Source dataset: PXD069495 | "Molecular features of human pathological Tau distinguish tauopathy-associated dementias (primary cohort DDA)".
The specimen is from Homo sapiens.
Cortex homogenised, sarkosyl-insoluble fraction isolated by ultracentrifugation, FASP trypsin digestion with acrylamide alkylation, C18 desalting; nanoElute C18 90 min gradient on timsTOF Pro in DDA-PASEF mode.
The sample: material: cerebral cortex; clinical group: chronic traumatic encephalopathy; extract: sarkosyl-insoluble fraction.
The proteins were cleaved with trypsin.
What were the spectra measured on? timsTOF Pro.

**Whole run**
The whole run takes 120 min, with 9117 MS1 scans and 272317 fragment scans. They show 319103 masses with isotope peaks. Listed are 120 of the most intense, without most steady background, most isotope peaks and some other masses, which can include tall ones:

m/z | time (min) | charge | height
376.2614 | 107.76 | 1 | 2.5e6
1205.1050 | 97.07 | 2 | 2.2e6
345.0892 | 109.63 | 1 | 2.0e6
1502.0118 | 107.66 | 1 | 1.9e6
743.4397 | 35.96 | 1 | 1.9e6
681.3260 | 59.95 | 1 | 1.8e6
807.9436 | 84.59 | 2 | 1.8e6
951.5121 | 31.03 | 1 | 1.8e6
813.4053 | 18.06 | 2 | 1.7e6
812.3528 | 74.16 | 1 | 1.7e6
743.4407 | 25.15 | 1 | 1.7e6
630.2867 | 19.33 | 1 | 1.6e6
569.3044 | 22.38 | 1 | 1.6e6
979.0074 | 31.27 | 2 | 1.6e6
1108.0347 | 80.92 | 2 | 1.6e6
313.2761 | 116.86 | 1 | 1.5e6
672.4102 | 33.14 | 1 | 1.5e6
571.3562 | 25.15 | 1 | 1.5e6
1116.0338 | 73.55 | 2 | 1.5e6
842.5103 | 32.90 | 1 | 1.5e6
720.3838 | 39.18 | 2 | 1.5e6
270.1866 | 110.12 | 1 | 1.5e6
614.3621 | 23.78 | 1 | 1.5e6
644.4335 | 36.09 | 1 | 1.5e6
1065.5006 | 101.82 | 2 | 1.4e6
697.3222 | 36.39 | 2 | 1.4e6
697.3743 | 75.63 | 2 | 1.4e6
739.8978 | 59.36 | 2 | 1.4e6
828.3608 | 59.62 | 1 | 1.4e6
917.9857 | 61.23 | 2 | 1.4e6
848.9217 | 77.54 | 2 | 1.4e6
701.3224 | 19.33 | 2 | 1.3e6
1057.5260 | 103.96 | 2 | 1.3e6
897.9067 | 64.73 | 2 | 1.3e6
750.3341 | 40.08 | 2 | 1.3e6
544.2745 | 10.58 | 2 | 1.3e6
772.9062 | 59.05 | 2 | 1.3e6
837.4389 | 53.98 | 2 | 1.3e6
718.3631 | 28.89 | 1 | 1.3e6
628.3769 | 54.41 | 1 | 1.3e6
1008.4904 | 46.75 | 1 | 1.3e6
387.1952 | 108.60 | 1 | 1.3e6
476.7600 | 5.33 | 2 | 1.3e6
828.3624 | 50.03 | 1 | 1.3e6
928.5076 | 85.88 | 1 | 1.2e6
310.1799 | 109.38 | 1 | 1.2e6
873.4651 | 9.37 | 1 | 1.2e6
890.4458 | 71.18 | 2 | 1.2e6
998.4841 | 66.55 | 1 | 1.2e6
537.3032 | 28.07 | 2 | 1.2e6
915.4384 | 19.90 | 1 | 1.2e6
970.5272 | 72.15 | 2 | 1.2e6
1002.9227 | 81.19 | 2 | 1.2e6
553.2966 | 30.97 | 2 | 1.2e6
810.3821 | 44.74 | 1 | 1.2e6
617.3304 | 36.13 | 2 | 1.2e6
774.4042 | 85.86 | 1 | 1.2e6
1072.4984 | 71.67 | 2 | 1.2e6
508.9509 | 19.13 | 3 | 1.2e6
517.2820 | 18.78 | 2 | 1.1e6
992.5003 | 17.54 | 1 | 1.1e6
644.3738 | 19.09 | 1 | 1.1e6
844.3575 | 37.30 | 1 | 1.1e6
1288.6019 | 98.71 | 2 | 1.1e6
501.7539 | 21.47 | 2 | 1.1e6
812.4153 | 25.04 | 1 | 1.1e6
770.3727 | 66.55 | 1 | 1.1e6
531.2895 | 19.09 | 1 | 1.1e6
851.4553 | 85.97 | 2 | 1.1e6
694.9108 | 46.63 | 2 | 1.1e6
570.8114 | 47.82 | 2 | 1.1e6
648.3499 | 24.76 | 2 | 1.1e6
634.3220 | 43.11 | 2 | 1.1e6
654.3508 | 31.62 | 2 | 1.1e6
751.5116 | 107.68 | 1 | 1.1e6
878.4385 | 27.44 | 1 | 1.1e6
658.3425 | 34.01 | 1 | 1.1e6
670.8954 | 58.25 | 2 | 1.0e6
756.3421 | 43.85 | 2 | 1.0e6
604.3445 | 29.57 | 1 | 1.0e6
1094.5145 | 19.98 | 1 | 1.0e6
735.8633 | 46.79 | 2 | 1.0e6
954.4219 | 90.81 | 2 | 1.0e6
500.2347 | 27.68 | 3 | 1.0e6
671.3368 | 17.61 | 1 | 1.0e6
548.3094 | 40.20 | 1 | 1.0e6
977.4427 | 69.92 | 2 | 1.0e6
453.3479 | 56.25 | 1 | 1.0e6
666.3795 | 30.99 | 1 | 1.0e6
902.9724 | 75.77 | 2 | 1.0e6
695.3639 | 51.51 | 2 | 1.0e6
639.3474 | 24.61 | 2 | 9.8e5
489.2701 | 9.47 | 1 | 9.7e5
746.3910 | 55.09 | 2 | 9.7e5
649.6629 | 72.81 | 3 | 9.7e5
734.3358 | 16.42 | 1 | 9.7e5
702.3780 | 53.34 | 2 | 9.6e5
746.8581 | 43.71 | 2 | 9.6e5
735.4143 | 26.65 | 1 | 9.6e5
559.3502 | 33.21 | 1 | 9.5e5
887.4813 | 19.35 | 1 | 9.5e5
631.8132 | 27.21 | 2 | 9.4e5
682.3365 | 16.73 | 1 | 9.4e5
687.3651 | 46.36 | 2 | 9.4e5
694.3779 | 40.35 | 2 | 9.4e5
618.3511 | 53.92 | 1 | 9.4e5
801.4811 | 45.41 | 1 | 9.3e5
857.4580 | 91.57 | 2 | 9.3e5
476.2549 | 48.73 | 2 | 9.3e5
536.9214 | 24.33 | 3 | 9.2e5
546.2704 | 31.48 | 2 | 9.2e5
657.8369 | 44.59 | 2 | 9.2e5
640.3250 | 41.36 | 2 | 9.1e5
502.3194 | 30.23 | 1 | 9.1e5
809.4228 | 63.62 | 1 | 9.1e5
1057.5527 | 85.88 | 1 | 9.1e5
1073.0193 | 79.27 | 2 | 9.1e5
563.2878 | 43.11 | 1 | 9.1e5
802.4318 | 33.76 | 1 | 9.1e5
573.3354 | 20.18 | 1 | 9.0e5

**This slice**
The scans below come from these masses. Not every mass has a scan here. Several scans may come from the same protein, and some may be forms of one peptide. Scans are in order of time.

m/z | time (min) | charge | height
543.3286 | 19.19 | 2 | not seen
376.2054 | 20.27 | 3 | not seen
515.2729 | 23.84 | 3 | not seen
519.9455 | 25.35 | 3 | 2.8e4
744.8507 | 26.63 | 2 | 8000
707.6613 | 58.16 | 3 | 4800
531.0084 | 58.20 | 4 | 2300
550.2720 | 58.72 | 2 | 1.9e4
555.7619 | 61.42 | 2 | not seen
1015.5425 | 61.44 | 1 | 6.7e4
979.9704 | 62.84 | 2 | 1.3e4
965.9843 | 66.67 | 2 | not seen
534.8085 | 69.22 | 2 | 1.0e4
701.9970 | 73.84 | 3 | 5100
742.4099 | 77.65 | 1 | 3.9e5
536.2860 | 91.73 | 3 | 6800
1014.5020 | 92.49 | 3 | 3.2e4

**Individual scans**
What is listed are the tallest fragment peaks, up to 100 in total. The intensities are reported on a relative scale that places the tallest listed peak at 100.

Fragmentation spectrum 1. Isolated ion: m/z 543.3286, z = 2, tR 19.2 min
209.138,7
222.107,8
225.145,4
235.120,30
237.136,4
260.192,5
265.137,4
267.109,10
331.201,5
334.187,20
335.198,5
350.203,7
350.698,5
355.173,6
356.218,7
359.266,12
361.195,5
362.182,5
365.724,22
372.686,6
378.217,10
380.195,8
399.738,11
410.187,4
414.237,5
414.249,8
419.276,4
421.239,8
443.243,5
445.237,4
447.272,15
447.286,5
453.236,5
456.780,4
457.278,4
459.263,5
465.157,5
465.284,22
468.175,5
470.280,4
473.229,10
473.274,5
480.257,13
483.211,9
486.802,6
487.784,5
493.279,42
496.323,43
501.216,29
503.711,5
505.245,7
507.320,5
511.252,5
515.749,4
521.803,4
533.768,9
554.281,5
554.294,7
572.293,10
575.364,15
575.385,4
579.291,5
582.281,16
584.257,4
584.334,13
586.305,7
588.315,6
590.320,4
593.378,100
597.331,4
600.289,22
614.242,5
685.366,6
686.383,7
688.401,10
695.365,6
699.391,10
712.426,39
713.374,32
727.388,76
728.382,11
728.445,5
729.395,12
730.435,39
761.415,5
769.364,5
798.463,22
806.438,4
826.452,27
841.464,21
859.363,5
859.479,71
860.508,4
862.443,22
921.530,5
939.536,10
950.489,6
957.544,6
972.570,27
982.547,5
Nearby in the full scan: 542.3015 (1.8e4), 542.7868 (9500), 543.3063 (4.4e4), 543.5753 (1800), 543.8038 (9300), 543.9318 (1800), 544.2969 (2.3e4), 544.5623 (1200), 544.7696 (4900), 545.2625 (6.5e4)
Peptide call: LIEHPHVLK (0.99)
Peak annotations: {"209.138": "int(HV-CO)", "235.120": "int(HP)", "237.136": "int(HV)", "260.192": "y2", "267.109": "int(EH)", "334.187": "int(PHV)", "356.218": "b3", "359.266": "y3", "362.182": "int(IEH-H2O)", "365.724": "y6++", "380.195": "int(IEH)", "421.239": "y7-H2O++", "447.272": "int(PHVL)", "465.284": "a4", "470.280": "b8++", "493.279": "b4", "496.323": "y4", "501.216": "int(EHPH)", "590.320": "b5", "593.378": "y5", "699.391": "a6", "727.388": "b6", "730.435": "y6", "798.463": "a7", "826.452": "b7", "841.464": "y7-H2O", "859.479": "y7", "921.530": "b8-H2O", "939.536": "b8", "972.570": "y8"}

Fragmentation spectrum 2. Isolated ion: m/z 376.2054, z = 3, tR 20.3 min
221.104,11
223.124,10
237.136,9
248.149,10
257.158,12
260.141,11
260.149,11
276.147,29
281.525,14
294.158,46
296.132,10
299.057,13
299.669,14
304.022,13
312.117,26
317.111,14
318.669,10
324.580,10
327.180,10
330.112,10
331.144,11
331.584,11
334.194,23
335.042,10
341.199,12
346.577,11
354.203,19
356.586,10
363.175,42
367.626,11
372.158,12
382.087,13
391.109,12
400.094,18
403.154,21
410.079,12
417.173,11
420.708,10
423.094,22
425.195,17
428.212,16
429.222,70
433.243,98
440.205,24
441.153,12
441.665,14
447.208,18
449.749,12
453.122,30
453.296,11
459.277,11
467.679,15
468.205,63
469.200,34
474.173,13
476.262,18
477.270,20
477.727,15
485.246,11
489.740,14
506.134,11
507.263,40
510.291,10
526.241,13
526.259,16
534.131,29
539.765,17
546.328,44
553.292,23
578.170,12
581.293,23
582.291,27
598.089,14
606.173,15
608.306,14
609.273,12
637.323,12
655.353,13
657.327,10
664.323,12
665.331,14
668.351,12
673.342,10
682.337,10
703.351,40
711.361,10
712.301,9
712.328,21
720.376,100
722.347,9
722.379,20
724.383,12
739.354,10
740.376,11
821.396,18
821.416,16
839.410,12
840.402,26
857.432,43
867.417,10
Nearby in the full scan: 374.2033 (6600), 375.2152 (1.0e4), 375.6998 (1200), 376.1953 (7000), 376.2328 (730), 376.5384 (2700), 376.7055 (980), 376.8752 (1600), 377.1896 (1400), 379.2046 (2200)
Peptide call: LGVHC(pam)ITGQK (0.95)
Peak annotations: {"294.158": "int(GVH)", "420.708": "y7-NH3++", "429.222": "y7++", "433.243": "y4", "468.205": "int(GVHC(pam))", "507.263": "y9++", "546.328": "y5", "553.292": "a5", "581.293": "b5", "703.351": "y6-NH3", "720.376": "y6", "840.402": "y7-NH3", "857.432": "y7"}

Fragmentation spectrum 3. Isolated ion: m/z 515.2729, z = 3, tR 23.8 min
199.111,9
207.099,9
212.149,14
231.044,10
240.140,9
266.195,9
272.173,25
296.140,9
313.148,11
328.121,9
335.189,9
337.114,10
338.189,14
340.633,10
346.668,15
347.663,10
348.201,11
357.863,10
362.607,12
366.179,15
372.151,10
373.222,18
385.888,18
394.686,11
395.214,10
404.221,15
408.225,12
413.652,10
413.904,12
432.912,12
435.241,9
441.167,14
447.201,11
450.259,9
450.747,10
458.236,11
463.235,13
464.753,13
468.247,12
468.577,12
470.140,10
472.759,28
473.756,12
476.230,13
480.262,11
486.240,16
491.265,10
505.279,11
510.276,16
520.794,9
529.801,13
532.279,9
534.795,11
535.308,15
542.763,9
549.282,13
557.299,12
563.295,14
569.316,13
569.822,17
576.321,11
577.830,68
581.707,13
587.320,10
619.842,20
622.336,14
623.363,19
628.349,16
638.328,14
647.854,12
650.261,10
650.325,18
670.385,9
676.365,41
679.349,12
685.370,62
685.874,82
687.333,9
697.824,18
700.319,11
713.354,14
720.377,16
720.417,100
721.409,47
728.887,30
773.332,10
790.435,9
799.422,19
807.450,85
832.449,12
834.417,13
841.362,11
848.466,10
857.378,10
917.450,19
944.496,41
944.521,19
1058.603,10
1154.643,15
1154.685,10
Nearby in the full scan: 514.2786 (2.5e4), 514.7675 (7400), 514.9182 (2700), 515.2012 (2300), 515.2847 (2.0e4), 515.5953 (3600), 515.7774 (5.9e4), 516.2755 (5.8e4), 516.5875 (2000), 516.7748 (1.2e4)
Peptide call: SSGGTPLHSPLHTPR (0.99)
Peak annotations: {"272.173": "y2", "313.148": "int(GGTP)", "348.201": "int(PLH)", "372.151": "b5-H2O", "373.222": "y3", "404.221": "y7++", "472.759": "y8++", "510.276": "y4", "520.794": "y9-NH3++", "569.316": "y10-NH3++", "569.822": "y10-NH3++ isotope", "577.830": "y10++", "619.842": "y11-NH3++", "623.363": "y5", "628.349": "y11++", "647.854": "y12-H2O++", "676.365": "y13-H2O++", "685.370": "y13++", "685.874": "y13++ isotope", "720.377": "y14-NH3++", "720.417": "y6", "728.887": "y14++", "790.435": "y7-NH3", "807.450": "y7", "944.496": "y8", "1154.643": "y10"}

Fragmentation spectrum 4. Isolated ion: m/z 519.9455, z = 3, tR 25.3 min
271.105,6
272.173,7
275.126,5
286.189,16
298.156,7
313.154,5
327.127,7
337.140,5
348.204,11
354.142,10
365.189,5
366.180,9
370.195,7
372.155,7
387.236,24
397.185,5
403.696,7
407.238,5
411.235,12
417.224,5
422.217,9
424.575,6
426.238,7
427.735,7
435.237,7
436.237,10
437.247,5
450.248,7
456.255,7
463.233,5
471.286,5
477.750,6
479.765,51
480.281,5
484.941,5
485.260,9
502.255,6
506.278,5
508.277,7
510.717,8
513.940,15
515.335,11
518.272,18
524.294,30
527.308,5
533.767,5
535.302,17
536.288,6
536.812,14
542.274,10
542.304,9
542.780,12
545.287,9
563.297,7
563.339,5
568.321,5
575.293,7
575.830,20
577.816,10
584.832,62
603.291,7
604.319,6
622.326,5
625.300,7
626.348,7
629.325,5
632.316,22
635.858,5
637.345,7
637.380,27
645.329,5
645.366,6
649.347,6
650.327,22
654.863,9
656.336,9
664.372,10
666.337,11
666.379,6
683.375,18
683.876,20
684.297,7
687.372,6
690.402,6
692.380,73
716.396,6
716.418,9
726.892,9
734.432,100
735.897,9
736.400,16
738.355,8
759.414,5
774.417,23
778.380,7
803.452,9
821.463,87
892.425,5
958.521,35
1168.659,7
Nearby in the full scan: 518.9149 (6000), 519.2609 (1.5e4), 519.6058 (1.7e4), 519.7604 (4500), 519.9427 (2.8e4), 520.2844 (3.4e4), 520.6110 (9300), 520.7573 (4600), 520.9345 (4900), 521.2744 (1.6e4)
Relative to scan 3, the neutral mass is about 14.02 Da heavier. Shifted by that mass: that scan's y2 to 286.189, y3 to 387.236, y4 to 524.294, y5 to 637.380, y6 to 734.432.
Peptide call: SSGGTPLHSPLHTPR(me) (0.85)
Peak annotations: {"271.105": "b4-H2O", "286.189": "y2", "313.154": "int(GGTP)", "348.204": "int(PLH)", "372.155": "b5-H2O", "387.236": "y3", "403.696": "b9-H2O++", "411.235": "y7++", "435.237": "int(PLHS)", "479.765": "y8++", "513.940": "precursor-H2O+++", "524.294": "y4", "527.308": "y9-H2O++", "575.830": "y10-H2O++", "584.832": "y10++", "626.348": "y11-H2O++", "637.380": "y5", "654.863": "y12-H2O++", "683.375": "y13-H2O++", "683.876": "y13-H2O++ isotope", "692.380": "y13++", "716.418": "y6-H2O", "726.892": "y14-H2O++", "734.432": "y6", "735.897": "y14++", "736.400": "y14++ isotope", "803.452": "y7-H2O", "821.463": "y7", "958.521": "y8", "1168.659": "y10"}

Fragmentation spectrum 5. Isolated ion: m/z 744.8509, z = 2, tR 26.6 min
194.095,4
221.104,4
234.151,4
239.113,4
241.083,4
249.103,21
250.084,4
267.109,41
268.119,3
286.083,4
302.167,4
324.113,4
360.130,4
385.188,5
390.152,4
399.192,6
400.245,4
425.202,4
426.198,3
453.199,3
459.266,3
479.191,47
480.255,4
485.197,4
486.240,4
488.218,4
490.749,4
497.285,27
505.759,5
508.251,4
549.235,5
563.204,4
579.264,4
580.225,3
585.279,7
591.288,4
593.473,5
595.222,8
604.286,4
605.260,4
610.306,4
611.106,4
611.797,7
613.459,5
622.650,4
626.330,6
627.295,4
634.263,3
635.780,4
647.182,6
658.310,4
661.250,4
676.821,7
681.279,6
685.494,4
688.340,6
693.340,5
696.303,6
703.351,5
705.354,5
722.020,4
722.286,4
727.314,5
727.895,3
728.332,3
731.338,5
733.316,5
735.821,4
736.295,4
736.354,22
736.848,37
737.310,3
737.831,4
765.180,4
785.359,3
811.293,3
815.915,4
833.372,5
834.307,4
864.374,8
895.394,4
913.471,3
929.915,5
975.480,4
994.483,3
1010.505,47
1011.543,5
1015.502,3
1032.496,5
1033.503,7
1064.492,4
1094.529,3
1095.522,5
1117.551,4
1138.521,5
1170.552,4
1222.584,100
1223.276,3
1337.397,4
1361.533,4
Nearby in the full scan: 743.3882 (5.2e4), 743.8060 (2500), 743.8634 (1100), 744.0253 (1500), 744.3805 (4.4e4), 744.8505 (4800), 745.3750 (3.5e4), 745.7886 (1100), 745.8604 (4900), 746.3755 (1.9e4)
Peptide call: HEPDPC(pam)LEPAPGR (0.90)
Peak annotations: {"239.113": "a2", "249.103": "b2-H2O", "267.109": "b2", "479.191": "b4", "480.255": "y5-NH3", "497.285": "y5", "505.759": "y9++", "611.797": "y11++", "626.330": "y6", "913.471": "y8", "1010.505": "y9", "1222.584": "y11"}

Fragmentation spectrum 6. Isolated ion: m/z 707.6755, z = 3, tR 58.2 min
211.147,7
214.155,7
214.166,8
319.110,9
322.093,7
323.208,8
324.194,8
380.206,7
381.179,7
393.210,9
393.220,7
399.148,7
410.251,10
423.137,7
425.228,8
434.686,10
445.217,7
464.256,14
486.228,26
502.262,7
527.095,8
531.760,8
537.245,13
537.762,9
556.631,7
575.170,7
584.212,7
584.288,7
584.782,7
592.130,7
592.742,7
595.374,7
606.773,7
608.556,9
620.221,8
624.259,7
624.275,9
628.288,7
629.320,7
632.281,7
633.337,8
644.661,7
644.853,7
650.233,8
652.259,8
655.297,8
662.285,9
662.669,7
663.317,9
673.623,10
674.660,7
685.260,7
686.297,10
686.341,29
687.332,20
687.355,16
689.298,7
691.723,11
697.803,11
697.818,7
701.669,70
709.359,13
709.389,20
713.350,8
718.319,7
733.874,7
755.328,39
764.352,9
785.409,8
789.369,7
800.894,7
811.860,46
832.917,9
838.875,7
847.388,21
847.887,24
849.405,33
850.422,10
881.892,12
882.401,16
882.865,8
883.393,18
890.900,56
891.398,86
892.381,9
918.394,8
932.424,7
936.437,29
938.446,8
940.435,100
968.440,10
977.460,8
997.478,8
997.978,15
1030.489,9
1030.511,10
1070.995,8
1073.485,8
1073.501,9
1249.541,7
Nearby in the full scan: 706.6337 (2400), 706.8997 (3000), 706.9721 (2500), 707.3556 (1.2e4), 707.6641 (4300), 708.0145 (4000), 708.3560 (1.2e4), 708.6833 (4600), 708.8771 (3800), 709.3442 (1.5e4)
Peptide call: QIVSALDFC(pam)HSYSIC(pam)HR (0.99)
Peak annotations: {"214.155": "a2", "323.208": "b3-H2O", "324.194": "b3-NH3", "399.148": "int(C(pam)HS)", "486.228": "y3", "537.245": "y8++", "584.288": "b10-H2O++", "584.782": "b10-NH3++", "624.275": "y9++", "628.288": "b11-NH3++", "686.341": "y5", "689.298": "y10-NH3++", "697.803": "y10++", "701.669": "precursor-H2O+++", "709.389": "b7-H2O", "755.328": "y11++", "811.860": "y12++", "838.875": "y13-NH3++", "847.388": "y13++", "847.887": "y13++ isotope", "849.405": "y6", "881.892": "y14-H2O++", "882.401": "y14-NH3++", "890.900": "y14++", "891.398": "y14++ isotope", "936.437": "y7", "940.435": "y15++", "1030.511": "b9-H2O", "1073.501": "y8"}

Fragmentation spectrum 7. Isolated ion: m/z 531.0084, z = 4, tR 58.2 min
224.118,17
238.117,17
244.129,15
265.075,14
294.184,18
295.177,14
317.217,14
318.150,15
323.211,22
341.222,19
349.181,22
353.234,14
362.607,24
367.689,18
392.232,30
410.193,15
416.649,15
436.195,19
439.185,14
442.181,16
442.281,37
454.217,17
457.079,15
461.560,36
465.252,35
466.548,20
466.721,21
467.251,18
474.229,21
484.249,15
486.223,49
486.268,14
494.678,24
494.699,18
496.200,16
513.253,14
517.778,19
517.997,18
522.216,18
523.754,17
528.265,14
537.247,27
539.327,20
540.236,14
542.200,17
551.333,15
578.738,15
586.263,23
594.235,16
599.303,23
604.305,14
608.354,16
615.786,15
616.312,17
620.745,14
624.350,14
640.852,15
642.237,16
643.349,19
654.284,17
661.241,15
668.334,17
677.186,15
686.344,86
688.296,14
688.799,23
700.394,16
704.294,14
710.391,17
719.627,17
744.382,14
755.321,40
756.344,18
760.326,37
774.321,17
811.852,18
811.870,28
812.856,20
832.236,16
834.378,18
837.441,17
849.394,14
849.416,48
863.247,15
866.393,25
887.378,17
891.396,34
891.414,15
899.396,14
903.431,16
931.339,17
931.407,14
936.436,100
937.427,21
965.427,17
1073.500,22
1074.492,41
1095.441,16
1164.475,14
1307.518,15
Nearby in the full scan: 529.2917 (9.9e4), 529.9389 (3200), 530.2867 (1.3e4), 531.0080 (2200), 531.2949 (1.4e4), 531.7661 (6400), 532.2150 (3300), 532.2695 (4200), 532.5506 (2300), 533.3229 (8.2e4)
The same neutral mass as scan 6, in a different charge state and at about the same time. Recurring here: that scan's y3, y5, y6, y7, y8, y8++, y11++ and y12++.
Peptide call: QIVSALDFC(pam)HSYSIC(pam)HR (0.99)
Peak annotations: {"323.211": "b3-H2O", "341.222": "b3", "486.223": "y3", "537.247": "y8++", "599.303": "y4", "668.334": "y5-H2O", "686.344": "y5", "688.799": "y10-H2O++", "755.321": "y11++", "811.870": "y12++", "849.394": "y6", "936.436": "y7", "965.427": "b16-NH3++", "1073.500": "y8"}

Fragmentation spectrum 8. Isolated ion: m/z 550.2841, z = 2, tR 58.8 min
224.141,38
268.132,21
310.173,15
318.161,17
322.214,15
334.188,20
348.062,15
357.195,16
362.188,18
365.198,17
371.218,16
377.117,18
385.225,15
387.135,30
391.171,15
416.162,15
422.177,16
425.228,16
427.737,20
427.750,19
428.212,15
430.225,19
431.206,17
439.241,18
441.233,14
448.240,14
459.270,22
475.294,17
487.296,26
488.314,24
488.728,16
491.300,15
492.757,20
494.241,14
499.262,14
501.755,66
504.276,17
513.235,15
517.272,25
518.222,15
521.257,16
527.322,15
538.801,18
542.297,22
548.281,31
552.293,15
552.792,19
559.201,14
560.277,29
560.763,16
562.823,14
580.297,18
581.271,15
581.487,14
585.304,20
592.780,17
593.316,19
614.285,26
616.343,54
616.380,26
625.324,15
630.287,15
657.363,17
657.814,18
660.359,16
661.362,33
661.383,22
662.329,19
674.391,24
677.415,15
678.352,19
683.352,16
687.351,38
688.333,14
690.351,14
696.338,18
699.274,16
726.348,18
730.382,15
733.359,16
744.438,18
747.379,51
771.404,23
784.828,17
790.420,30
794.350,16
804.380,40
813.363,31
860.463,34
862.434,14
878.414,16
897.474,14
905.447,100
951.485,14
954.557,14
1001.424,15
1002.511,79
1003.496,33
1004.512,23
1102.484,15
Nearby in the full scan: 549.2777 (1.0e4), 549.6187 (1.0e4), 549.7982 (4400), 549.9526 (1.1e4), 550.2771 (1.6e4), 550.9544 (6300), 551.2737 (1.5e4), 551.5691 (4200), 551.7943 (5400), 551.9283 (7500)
Peptide call: PPDC(pam)QSLLR (0.99)
Peak annotations: {"488.314": "y4", "492.757": "y8-H2O++", "501.755": "y8++", "616.380": "y5", "699.274": "b6", "790.420": "y6", "794.350": "b7-H2O", "905.447": "y7", "1002.511": "y8"}

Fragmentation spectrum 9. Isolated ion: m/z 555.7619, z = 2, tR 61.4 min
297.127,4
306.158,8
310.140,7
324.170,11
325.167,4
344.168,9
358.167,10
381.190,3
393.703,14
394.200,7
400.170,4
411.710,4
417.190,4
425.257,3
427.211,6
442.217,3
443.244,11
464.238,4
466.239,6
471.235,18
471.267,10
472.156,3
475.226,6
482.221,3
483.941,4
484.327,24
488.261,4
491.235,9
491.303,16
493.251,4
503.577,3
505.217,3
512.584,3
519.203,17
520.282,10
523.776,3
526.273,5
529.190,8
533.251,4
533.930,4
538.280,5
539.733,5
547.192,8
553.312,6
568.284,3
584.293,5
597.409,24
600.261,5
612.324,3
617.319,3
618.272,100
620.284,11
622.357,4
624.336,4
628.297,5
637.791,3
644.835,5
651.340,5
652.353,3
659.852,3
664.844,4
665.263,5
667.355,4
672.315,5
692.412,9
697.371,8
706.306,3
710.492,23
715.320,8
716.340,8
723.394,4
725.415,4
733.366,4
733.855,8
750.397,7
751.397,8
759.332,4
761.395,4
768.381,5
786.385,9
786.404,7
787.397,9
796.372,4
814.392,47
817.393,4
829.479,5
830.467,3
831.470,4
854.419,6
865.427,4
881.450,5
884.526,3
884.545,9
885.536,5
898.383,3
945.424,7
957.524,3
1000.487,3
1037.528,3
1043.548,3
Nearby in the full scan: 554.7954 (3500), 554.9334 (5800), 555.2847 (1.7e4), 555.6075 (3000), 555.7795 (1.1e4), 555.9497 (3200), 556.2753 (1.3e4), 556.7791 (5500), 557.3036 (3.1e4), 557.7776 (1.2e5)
Peptide call: not identified

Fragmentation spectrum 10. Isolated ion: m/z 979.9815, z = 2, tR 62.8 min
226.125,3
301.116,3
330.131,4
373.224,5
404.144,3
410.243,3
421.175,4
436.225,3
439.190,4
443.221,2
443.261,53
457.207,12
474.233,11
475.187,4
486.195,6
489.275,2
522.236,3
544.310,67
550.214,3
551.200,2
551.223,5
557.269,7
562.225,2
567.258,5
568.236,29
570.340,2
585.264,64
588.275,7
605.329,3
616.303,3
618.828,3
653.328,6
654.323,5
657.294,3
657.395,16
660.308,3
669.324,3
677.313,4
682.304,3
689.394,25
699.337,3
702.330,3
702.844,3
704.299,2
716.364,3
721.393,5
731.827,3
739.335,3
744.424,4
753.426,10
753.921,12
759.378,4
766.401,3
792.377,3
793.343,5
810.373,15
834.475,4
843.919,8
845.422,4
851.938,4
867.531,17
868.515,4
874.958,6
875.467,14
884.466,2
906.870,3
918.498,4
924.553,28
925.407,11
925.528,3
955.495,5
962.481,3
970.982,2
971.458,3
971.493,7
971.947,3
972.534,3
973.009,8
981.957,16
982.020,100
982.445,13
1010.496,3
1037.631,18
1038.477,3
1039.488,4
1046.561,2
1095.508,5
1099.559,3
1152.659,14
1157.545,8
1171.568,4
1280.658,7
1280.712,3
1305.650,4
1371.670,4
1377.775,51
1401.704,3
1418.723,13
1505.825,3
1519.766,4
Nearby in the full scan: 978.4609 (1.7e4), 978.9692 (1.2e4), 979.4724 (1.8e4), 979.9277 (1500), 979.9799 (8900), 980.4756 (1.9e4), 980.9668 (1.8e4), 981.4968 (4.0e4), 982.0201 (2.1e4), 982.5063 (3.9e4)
Peptide call: unassigned

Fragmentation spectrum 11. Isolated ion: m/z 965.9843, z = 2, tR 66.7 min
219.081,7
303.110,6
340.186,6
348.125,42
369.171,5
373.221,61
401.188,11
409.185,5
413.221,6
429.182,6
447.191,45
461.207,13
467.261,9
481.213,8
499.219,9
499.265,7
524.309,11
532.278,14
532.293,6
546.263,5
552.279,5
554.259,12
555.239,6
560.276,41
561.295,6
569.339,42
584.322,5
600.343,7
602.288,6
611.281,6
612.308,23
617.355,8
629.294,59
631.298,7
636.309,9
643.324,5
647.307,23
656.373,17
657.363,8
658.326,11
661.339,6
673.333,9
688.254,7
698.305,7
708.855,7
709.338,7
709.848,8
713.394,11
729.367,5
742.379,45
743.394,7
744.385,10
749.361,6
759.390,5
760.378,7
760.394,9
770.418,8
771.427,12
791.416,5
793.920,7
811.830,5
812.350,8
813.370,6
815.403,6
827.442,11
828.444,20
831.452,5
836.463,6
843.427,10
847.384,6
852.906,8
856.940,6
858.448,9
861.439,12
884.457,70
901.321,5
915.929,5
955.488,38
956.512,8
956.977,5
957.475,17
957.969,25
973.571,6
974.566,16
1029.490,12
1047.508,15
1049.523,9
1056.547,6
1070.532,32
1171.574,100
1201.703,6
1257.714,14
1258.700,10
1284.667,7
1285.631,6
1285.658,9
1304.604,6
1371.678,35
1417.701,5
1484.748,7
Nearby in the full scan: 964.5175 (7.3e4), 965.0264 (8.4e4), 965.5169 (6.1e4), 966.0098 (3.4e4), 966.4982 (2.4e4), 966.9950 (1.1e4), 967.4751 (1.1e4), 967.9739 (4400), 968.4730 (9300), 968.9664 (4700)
Peptide call: SMEVLSITDAGGGGSPVPTR (0.99)
Peak annotations: {"219.081": "b2", "348.125": "b3", "373.221": "y3", "429.182": "b4-H2O", "447.191": "b4", "532.278": "a5", "560.276": "b5", "569.339": "y5", "629.294": "b6-H2O", "647.307": "b6", "656.373": "y6", "713.394": "y7", "742.379": "b7-H2O", "760.394": "b7", "770.418": "y8", "827.442": "y9", "843.427": "b8-H2O", "856.940": "y18++", "861.439": "b8", "884.457": "y10", "955.488": "y11", "956.977": "precursor-H2O++", "957.475": "precursor-NH3++", "957.969": "precursor-NH3++ isotope", "1029.490": "b10-H2O", "1047.508": "b10", "1070.532": "y12", "1171.574": "y13", "1284.667": "y14", "1371.678": "y15", "1484.748": "y16"}

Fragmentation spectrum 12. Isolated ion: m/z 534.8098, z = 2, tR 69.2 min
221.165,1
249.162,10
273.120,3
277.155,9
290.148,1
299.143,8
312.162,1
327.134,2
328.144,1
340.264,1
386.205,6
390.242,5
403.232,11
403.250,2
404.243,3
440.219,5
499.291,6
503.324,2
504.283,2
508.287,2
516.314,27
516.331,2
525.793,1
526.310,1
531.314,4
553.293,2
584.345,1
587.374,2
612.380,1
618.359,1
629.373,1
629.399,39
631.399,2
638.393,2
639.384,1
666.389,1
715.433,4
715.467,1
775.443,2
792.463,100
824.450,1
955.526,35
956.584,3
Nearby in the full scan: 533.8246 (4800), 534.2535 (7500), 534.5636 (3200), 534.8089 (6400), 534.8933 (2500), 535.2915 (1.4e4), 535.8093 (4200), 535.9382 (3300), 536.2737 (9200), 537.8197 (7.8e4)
Peptide call: IYYLLLDR (0.99)
Peak annotations: {"249.162": "a2", "273.120": "y2-NH3", "277.155": "b2", "290.148": "y2", "327.134": "int(YY)", "386.205": "y3-NH3", "390.242": "int(YLL)", "403.232": "y3", "440.219": "b3", "499.291": "y4-NH3", "503.324": "int(YLLL)", "516.314": "y4", "629.399": "y5", "638.393": "a5", "666.389": "b5", "775.443": "y6-NH3", "792.463": "y6", "955.526": "y7"}

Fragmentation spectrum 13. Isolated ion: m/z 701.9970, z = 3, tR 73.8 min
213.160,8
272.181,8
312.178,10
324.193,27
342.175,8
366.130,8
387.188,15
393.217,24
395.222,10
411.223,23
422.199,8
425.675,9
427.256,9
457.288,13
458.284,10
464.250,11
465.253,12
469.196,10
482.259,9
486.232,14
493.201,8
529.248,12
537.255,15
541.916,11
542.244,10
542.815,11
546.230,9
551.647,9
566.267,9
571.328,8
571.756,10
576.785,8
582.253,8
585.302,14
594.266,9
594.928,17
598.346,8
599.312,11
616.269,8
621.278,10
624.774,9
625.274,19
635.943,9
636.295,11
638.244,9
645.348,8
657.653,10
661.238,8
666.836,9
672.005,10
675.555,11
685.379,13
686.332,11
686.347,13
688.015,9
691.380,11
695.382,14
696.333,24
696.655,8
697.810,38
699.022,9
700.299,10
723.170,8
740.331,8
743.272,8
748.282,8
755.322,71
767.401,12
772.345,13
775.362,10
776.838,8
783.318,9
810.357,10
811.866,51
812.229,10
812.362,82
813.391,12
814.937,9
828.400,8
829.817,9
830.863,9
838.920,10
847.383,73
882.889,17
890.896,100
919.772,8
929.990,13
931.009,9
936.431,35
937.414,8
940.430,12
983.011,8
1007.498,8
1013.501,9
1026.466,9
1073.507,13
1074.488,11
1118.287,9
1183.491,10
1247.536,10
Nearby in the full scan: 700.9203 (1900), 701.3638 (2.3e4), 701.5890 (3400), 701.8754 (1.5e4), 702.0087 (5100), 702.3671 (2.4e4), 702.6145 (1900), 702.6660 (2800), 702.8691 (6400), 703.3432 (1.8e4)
Compared with scan 7, this peptide measures about 17.04 Da lighter. Recurring here: that scan's y3, y4, y5, y7, y8, y8++, y11++ and y12++. Shifted by that mass: that scan's b3 to 324.193.
Peptide call: (pyro)-QIVSALDFC(pam)HSYSIC(pam)HR (0.99)
Peak annotations: {"213.160": "int(IV)", "312.178": "y2", "324.193": "b3", "387.188": "int(SALD)", "393.217": "b4-H2O", "411.223": "b4", "464.250": "b5-H2O", "469.196": "y3-NH3", "482.259": "b5", "486.232": "y3", "537.255": "y8++", "594.266": "y14+++", "599.312": "y4", "686.347": "y5", "696.333": "precursor-NH3+++", "697.810": "y10++", "755.322": "y11++", "811.866": "y12++", "812.362": "y12++ isotope", "847.383": "y13++", "890.896": "y14++", "936.431": "y7", "940.430": "y15++", "1073.507": "y8", "1247.536": "y9"}

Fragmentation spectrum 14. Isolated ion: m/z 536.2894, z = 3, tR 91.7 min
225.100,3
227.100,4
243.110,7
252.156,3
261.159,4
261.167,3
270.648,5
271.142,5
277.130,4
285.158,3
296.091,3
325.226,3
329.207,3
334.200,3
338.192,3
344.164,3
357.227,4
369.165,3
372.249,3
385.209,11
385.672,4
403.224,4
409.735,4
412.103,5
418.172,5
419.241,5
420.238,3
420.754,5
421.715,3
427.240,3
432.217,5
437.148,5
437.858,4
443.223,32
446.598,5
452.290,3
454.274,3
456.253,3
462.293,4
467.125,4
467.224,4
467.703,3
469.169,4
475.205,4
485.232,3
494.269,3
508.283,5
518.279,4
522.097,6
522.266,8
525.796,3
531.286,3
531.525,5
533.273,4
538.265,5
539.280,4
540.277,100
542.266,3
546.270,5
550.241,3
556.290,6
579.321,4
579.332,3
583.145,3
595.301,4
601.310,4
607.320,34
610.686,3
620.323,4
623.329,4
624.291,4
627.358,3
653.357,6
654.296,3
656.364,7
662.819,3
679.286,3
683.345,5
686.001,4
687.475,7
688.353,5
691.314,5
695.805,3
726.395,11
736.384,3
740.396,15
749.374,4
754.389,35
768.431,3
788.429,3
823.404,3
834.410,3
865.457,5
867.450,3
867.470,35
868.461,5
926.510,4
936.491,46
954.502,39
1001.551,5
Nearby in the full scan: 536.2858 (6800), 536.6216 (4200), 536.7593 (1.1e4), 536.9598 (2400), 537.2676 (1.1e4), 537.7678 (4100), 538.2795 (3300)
Peptide call: ADIVHAFLSIPSLSH (0.99)
Peak annotations: {"225.100": "y2-H2O", "243.110": "y2", "261.159": "int(FL)", "270.648": "y5++", "385.209": "int(SIPS)", "427.240": "y8++", "443.223": "y4", "518.279": "b5-H2O", "522.266": "y5-H2O", "540.277": "y5", "579.321": "a6", "607.320": "b6", "653.357": "y6", "726.395": "b14++", "736.384": "b7-H2O", "740.396": "y7", "754.389": "b7", "867.470": "b8", "926.510": "a9", "936.491": "b9-H2O", "954.502": "b9"}

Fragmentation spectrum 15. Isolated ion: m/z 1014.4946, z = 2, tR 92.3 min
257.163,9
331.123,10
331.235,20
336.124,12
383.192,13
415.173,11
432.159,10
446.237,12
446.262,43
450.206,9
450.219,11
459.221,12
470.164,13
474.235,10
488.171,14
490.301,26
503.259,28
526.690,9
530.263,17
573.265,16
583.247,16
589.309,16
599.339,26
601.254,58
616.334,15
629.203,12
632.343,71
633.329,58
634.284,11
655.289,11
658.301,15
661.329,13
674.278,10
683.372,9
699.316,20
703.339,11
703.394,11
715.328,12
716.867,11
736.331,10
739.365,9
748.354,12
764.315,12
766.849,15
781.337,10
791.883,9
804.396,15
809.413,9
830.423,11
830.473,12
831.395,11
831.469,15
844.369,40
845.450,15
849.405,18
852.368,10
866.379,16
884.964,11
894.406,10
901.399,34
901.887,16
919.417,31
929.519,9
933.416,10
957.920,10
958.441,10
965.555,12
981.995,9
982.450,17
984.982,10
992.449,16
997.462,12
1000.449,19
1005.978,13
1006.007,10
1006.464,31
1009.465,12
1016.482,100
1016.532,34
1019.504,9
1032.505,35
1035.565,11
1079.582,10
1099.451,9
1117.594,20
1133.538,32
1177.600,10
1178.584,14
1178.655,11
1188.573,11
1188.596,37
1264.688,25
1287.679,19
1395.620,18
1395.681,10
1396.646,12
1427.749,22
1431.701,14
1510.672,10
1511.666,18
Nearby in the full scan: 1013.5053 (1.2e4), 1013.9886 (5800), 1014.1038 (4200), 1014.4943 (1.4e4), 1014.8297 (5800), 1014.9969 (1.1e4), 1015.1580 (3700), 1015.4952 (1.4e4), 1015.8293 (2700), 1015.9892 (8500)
Peptide call: DGSGGGGIYSVTFTLISGPSR (0.90)
Peak annotations: {"470.164": "b7-H2O", "488.171": "b7", "503.259": "y5", "573.265": "a8", "583.247": "b8-H2O", "601.254": "b8", "616.334": "y6", "764.315": "b9", "830.473": "y8", "884.964": "y18++", "1005.978": "precursor-NH3++", "1264.688": "y12", "1427.749": "y13"}

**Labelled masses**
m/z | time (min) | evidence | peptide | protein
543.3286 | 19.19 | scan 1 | LIEHPHVLK | BRSK1 (or a close relative)
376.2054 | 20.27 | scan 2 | LGVHC(pam)ITGQK | BRSK1
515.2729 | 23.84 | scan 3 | SSGGTPLHSPLHTPR | BRSK1
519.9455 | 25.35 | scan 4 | SSGGTPLHSPLHTPR(me) | BRSK1
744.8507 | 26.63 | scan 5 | HEPDPC(pam)LEPAPGR | BRSK1
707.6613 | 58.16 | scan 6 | QIVSALDFC(pam)HSYSIC(pam)HR | BRSK1
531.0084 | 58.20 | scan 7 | QIVSALDFC(pam)HSYSIC(pam)HR | BRSK1
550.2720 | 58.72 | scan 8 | PPDC(pam)QSLLR | BRSK1 (or a close relative)
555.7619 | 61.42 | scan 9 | no label | -
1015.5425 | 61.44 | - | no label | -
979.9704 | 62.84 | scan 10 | no label | -
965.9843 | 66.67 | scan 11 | SMEVLSITDAGGGGSPVPTR | BRSK1
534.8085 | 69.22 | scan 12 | IYYLLLDR | BRSK1
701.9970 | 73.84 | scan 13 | (pyro)-QIVSALDFC(pam)HSYSIC(pam)HR | BRSK1
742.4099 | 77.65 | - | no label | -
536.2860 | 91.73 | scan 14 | ADIVHAFLSIPSLSH | BRSK1 (or a close relative)
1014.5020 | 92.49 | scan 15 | DGSGGGGIYSVTFTLISGPSR | BRSK1

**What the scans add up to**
- Scans 1, 2, 3, 4, 5, 6, 7, 8, 11, 12, 13, 14 and 15: 10 peptides of Serine/threonine-protein kinase BRSK1 (BRSK1, Q8TDC3). These scans cover residues 50-59, 87-95, 139-155, 255-263, 290-302, 350-357, 399-418, 511-525, 622-636 and 680-700 of its 778 residues. 3 of the peptides could also come from a close relative.